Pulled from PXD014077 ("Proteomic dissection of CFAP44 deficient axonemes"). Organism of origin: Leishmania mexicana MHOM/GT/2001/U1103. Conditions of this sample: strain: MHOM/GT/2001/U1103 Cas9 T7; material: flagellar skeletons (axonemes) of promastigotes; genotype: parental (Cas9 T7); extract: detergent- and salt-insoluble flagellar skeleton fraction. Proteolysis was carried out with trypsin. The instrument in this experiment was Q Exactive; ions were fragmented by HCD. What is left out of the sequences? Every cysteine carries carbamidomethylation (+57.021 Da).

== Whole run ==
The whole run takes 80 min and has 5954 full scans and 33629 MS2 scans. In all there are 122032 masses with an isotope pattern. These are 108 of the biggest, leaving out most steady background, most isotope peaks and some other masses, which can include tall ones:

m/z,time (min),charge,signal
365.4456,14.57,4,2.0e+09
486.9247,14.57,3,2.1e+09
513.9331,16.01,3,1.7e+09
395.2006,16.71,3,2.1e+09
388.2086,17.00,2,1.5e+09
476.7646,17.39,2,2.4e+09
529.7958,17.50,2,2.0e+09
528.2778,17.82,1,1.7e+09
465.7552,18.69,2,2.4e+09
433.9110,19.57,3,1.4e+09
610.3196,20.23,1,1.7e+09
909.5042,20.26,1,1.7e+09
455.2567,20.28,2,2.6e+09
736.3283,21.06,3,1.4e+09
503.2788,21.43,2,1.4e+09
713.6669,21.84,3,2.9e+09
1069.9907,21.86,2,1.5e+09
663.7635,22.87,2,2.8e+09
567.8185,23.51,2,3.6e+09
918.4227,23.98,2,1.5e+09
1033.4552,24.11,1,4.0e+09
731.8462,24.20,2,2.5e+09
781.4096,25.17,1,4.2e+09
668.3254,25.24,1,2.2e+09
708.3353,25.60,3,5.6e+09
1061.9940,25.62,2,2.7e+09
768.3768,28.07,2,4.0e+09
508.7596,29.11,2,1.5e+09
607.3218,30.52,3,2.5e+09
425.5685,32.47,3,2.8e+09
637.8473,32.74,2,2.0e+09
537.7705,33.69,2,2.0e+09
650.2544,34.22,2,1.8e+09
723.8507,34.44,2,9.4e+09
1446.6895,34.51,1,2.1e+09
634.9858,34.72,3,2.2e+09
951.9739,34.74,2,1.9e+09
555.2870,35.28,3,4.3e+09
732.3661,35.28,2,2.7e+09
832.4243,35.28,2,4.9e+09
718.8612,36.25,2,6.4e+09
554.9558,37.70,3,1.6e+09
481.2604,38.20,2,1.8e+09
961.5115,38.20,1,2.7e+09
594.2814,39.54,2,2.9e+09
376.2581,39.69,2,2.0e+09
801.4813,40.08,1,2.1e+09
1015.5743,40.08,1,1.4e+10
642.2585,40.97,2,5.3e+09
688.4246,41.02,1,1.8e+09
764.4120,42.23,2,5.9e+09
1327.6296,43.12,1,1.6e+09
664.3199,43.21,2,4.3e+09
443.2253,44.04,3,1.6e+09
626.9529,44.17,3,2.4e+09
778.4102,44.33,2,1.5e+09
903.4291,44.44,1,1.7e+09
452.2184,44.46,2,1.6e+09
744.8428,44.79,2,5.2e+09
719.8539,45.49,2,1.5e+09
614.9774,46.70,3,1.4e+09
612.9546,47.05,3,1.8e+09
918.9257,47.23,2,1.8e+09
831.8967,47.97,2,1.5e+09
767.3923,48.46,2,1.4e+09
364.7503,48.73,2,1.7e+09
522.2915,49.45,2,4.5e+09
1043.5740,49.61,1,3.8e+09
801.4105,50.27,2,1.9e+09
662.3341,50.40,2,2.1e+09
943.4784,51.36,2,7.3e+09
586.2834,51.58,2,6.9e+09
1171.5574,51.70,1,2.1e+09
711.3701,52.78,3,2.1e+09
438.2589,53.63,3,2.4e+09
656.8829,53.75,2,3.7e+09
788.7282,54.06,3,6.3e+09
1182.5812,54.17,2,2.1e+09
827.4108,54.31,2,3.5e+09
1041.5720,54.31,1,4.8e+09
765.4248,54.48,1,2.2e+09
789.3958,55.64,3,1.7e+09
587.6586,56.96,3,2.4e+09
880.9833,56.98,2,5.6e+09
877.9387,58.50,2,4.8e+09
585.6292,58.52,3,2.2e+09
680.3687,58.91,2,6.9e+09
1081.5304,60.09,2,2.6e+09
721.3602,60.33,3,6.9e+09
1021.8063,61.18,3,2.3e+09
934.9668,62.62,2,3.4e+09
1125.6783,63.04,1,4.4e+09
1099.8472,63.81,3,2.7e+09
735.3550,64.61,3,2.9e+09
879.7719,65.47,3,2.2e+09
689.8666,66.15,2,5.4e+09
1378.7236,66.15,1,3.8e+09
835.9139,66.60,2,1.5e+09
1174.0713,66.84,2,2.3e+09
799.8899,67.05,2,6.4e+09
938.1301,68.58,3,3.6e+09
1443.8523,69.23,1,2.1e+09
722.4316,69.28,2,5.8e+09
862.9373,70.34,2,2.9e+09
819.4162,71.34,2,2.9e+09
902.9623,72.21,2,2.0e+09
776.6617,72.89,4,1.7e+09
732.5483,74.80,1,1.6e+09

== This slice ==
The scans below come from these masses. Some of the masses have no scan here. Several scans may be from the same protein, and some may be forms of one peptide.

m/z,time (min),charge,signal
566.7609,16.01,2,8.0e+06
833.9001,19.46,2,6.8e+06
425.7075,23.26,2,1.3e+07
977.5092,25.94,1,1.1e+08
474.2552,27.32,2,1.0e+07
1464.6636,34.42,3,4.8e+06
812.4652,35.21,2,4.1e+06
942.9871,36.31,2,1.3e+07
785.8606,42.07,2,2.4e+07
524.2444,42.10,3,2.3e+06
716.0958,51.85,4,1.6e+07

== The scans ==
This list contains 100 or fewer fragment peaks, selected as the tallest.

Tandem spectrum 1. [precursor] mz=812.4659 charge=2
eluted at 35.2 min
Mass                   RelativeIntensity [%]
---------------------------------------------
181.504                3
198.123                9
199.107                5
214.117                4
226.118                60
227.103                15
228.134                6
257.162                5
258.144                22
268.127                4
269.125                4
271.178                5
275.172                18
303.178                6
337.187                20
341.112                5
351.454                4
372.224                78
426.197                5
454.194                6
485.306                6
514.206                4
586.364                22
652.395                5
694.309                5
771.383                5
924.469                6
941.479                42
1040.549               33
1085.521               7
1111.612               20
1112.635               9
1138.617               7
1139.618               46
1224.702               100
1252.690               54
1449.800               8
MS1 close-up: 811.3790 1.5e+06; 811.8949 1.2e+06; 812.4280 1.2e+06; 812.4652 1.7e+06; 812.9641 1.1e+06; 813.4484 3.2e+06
Sequences that fit:
#1 VAGLTGNRGDVVLPQK | 90%
Peak assignments: 198.123 is internal PQ-CO | 226.118 is internal PQ | 228.134 is b3 | 257.162 is y2-H2O | 258.144 is y2-NH3 | 275.172 is y2 | 372.224 is y3 | 485.306 is y4 | 941.479 is b10 | 1040.549 is b11 | 1139.618 is b12 | 1224.702 is a13 | 1252.690 is b13

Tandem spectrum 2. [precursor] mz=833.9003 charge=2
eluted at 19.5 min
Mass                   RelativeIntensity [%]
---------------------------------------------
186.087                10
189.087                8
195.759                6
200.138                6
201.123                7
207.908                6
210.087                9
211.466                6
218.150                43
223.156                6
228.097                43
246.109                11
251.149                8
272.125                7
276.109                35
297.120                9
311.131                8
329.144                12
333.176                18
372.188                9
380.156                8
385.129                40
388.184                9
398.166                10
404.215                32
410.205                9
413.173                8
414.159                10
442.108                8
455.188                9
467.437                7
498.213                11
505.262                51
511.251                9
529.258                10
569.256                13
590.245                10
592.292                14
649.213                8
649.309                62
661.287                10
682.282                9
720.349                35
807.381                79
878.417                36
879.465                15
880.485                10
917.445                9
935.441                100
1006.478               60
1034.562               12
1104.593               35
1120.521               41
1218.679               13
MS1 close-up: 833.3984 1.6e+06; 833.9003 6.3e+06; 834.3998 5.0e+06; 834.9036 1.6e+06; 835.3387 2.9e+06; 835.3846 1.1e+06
Sequences that fit:
#1 TSTGSLNAGASAGSTADAK | 99%
Peak assignments: 186.087 is internal NA | 189.087 is b2 | 200.138 is y2-H2O | 201.123 is y2-NH3 | 218.150 is y2 | 228.097 is internal STG-H2O | 246.109 is internal STG | 272.125 is b3-H2O | 329.144 is b4-H2O | 333.176 is y3 | 372.188 is internal GSLN | 404.215 is y4 | 505.262 is y5 | 529.258 is b6-H2O | 592.292 is y6 | 649.309 is y7 | 720.349 is y8 | 807.381 is y9 | 878.417 is y10 | 935.441 is y11 | 1006.478 is y12 | 1120.521 is y13

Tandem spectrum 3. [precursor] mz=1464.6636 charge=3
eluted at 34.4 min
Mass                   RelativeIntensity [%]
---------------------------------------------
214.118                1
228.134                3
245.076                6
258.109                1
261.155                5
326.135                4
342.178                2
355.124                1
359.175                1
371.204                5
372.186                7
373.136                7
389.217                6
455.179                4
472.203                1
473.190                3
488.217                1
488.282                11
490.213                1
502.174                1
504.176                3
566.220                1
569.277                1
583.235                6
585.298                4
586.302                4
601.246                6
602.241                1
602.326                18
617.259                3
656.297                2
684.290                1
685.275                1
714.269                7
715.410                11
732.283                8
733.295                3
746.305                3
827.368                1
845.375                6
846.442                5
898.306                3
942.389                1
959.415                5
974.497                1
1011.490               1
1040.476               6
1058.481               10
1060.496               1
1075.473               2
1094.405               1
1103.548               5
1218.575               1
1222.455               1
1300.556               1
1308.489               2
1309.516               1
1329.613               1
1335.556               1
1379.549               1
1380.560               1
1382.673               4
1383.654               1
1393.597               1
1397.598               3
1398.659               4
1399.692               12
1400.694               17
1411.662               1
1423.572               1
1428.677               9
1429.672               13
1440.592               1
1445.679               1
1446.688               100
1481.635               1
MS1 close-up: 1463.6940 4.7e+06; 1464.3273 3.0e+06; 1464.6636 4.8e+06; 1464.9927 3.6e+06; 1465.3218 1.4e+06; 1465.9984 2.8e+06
Sequences that fit: unknown

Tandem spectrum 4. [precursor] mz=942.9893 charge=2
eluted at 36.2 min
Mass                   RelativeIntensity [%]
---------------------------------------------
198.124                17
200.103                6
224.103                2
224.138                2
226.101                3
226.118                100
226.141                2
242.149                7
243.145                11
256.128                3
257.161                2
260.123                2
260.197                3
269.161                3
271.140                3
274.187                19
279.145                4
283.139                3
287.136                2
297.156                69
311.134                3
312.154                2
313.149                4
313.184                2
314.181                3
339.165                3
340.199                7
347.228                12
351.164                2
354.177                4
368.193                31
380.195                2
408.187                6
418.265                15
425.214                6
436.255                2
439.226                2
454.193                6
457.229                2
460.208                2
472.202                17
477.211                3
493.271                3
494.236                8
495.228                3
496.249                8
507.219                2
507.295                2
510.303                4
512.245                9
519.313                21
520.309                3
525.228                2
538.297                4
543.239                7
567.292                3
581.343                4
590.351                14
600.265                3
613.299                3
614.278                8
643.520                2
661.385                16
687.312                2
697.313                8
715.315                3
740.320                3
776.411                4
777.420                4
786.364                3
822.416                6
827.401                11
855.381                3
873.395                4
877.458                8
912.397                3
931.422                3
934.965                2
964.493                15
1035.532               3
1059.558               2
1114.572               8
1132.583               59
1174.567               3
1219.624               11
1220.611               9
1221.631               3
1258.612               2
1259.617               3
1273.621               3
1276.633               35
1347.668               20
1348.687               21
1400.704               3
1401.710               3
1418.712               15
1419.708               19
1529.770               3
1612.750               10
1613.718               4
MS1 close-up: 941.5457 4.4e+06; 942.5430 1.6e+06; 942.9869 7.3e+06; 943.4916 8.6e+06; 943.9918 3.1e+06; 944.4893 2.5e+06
Sequences that fit:
#1 GIAPQAAGSPASTDAATASLK | 99%
Peak assignments: 200.103 is internal AAG | 224.138 is b3-H2O | 242.149 is b3 | 256.128 is internal SPA | 260.123 is internal AST | 260.197 is y2 | 271.140 is internal QAA | 287.136 is internal AAGS | 297.156 is internal APQ | 313.149 is internal AGSP | 347.228 is y3 | 368.193 is internal APQA | 418.265 is y4 | 425.214 is internal PQAAG | 472.202 is internal PASTD | 510.303 is a6 | 512.245 is internal PQAAGS | 519.313 is y5 | 538.297 is b6 | 543.239 is internal PASTDA | 590.351 is y6 | 661.385 is y7 | 776.411 is y8 | 822.416 is y18²⁺ | 877.458 is y9 | 964.493 is y10 | 1035.532 is y11 | 1114.572 is y12-H2O | 1132.583 is y12 | 1219.624 is y13 | 1258.612 is y14-H2O | 1259.617 is y14-NH3 | 1276.633 is y14 | 1347.668 is y15 | 1400.704 is y16-H2O | 1401.710 is y16-H2O 13C | 1418.712 is y16 | 1419.708 is y16 13C

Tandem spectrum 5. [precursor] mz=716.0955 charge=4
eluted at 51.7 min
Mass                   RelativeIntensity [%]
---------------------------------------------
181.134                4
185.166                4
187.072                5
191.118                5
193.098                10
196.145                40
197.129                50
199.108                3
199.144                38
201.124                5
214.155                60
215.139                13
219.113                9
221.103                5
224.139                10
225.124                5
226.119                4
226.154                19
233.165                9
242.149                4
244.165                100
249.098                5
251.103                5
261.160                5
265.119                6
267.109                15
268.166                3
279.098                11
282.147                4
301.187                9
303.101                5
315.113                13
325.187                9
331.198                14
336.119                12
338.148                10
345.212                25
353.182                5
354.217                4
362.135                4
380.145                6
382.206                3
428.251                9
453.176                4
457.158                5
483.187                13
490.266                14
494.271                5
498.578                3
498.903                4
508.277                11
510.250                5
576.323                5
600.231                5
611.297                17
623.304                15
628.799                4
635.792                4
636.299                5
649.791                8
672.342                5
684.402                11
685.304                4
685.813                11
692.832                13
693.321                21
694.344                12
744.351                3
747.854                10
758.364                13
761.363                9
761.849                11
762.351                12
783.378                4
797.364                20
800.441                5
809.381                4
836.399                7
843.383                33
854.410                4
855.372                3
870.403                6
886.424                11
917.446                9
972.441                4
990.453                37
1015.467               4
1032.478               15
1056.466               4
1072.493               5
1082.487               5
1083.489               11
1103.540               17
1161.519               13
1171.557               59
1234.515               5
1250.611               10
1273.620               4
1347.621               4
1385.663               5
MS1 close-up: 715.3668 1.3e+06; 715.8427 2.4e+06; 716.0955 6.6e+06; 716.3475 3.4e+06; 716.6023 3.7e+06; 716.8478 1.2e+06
Sequences that fit: no reliable match

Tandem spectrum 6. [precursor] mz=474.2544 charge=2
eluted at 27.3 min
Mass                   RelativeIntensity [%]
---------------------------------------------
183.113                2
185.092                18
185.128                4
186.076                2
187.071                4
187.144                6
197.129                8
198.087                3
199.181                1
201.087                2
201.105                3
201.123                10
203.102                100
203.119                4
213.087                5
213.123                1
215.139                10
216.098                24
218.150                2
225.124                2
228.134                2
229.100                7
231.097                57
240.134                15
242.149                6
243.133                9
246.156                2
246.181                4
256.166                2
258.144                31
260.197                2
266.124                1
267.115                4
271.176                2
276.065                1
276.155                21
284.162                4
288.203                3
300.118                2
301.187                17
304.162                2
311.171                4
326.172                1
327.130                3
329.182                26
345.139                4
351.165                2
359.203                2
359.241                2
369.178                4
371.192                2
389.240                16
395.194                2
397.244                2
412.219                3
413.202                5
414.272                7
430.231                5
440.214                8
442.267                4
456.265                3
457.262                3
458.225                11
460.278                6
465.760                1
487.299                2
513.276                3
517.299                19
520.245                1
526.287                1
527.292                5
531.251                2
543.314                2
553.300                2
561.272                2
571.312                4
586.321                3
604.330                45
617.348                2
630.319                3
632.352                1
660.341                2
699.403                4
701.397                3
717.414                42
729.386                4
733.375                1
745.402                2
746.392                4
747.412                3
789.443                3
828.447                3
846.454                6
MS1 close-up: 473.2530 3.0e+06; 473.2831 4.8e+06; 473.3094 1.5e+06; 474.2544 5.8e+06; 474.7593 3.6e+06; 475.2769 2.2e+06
Sequences that fit:
#1 TELSGALEK | 99%
Peak assignments: 183.113 is internal LS-H2O | 185.128 is internal AL | 198.087 is internal SGA-H2O | 201.123 is internal LS | 203.102 is a2 | 213.087 is b2-H2O | 215.139 is internal EL-CO | 216.098 is internal SGA | 225.124 is internal EL-H2O | 231.097 is b2 | 242.149 is internal GAL | 243.133 is internal EL | 258.144 is y2-H2O | 276.155 is y2 | 326.172 is b3-H2O | 329.182 is internal LSGA | 371.192 is internal GALE | 389.240 is y3 | 413.202 is b4-H2O | 442.267 is y4-H2O | 460.278 is y4 | 517.299 is y5 | 586.321 is y6-H2O | 604.330 is y6 | 699.403 is y7-H2O | 717.414 is y7 | 828.447 is y8-H2O | 846.454 is y8

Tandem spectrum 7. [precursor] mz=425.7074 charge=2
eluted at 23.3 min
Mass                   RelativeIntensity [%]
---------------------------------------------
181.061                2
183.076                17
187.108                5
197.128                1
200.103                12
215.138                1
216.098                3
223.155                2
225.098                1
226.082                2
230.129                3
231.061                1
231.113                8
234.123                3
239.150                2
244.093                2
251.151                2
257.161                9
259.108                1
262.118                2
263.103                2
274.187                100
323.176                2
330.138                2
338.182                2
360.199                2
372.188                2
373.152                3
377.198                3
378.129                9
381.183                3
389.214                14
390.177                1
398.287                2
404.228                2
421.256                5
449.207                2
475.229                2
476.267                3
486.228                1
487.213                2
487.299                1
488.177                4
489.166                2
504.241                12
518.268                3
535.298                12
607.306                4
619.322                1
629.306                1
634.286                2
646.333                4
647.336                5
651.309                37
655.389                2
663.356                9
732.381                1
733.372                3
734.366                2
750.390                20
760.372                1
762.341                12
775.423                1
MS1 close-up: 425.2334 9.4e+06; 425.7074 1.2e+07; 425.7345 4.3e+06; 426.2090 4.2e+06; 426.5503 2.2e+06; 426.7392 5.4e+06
Sequences that fit:
#1 AQFDDVR | 99%
Peak assignments: 183.076 is b2-NH3 | 200.103 is b2 | 231.061 is internal DD | 257.161 is y2-NH3 | 263.103 is internal FD | 274.187 is y2 | 372.188 is y3-NH3 | 378.129 is internal FDD | 381.183 is y6-H2O²⁺ | 389.214 is y3 | 486.228 is y4-H2O | 487.213 is y4-NH3 | 504.241 is y4 | 634.286 is y5-NH3 | 651.309 is y5 | 762.341 is y6-NH3

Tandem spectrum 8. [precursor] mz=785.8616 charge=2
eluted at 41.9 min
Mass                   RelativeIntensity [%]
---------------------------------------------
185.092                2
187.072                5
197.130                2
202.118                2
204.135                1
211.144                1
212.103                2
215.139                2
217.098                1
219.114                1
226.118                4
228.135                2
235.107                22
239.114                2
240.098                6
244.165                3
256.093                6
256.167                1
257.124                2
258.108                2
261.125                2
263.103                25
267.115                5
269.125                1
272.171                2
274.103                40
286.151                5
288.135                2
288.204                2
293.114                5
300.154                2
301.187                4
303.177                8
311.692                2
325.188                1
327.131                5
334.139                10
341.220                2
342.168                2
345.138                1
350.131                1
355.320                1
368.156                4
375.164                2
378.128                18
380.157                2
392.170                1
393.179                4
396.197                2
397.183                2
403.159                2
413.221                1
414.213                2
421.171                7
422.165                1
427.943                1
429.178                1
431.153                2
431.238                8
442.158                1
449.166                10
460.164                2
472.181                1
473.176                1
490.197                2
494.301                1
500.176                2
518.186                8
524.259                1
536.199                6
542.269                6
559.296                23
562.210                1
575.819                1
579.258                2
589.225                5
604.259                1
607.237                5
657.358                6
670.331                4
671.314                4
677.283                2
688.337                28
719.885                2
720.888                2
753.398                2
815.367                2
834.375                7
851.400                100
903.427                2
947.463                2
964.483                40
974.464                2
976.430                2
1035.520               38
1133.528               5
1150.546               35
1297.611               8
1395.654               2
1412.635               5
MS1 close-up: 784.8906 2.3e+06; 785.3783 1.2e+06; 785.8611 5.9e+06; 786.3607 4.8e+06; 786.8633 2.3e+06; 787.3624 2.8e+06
Sequences that fit:
#1 SADFDAIYEQQQR | 99%
Peak assignments: 187.072 is internal AD | 235.107 is internal DF-CO | 240.098 is internal EQ-H2O | 256.093 is b3-H2O | 257.124 is internal QQ | 258.108 is internal EQ | 263.103 is internal DF | 274.103 is b3 | 286.151 is y2-NH3 | 293.114 is internal YE | 300.154 is internal DAI | 303.177 is y2 | 334.139 is internal ADF | 378.128 is internal DFD | 393.179 is a4 | 403.159 is b4-H2O | 414.213 is y3-NH3 | 421.171 is b4 | 431.238 is y3 | 449.166 is internal ADFD | 518.186 is b5-H2O | 536.199 is b5 | 542.269 is y4-NH3 | 559.296 is y4 | 589.225 is b6-H2O | 607.237 is b6 | 670.331 is y5-H2O | 671.314 is y5-NH3 | 688.337 is y5 | 834.375 is y6-NH3 | 851.400 is y6 | 947.463 is y7-NH3 | 964.483 is y7 | 1035.520 is y8 | 1133.528 is y9-NH3 | 1150.546 is y9 | 1297.611 is y10 | 1412.635 is y11

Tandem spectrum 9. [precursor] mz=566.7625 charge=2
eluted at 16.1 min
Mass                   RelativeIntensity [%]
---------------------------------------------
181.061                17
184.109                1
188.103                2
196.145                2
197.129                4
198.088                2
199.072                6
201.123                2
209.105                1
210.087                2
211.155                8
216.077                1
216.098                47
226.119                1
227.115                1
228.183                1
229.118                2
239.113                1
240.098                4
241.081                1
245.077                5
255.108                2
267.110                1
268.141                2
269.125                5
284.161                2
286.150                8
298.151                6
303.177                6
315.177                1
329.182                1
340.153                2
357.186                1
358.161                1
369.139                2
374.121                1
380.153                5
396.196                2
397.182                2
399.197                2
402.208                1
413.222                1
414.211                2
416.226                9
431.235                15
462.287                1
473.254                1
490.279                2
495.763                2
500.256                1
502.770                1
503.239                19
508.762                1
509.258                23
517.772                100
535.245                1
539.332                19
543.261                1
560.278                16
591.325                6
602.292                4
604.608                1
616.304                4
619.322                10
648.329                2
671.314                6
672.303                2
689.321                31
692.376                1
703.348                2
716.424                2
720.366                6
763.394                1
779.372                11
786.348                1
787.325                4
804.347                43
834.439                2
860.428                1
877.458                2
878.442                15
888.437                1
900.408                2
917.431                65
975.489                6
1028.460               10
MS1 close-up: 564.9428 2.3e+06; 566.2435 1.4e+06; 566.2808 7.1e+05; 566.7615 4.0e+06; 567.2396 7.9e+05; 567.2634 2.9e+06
Sequences that fit:
#1 SQLDEEQQR | 90%
Peak assignments: 188.103 is a2 | 198.088 is b2-H2O | 199.072 is b2-NH3 | 201.123 is internal LD-CO | 216.098 is b2 | 229.118 is internal LD | 245.077 is internal DE | 286.150 is y2-NH3 | 303.177 is y2 | 329.182 is b3 | 358.161 is internal LDE | 374.121 is internal DEE | 413.222 is y3-H2O | 414.211 is y3-NH3 | 431.235 is y3 | 560.278 is y4 | 671.314 is y5-H2O | 689.321 is y5 | 787.325 is y6-NH3 | 804.347 is y6 | 900.408 is y7-NH3 | 917.431 is y7 | 1028.460 is y8-NH3

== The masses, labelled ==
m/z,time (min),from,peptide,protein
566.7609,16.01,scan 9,SQLDEEQQR,SPRY domain-containing protein (E9B1T5)
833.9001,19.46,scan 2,TSTGSLNAGASAGSTADAK,SPRY domain-containing protein (E9B1T5)
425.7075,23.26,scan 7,AQFDDVR,DNA/RNA-binding protein Alba-like domain-containing protein (E9AP69)
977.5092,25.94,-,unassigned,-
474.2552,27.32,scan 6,TELSGALEK,SPRY domain-containing protein (E9B1T5)
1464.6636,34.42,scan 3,unassigned,-
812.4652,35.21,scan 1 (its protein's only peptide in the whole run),VAGLTGNRGDVVLPQK,Cyclic nucleotide-binding domain-containing protein (E9B5N9) (rests on one peptide)
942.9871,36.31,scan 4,GIAPQAAGSPASTDAATASLK,SPRY domain-containing protein (E9B1T5)
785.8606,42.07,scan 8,SADFDAIYEQQQR,DNA/RNA-binding protein Alba-like domain-containing protein (E9AP69)
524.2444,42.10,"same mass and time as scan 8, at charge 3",SADFDAIYEQQQR,DNA/RNA-binding protein Alba-like domain-containing protein (E9AP69)
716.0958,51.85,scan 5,unassigned,-

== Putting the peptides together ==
- Scans 2, 4, 6 and 9: 4 peptides of SPRY domain-containing protein (LMXM_30_1370, E9B1T5). These scans cover residues 198-216, 552-572, 647-655 and 686-694 of its 1326 residues.
- Scans 7 and 8: 2 peptides of DNA/RNA-binding protein Alba-like domain-containing protein (LMXM_13_0450, E9AP69). These scans cover residues 72-78 and 92-104 of its 121 residues.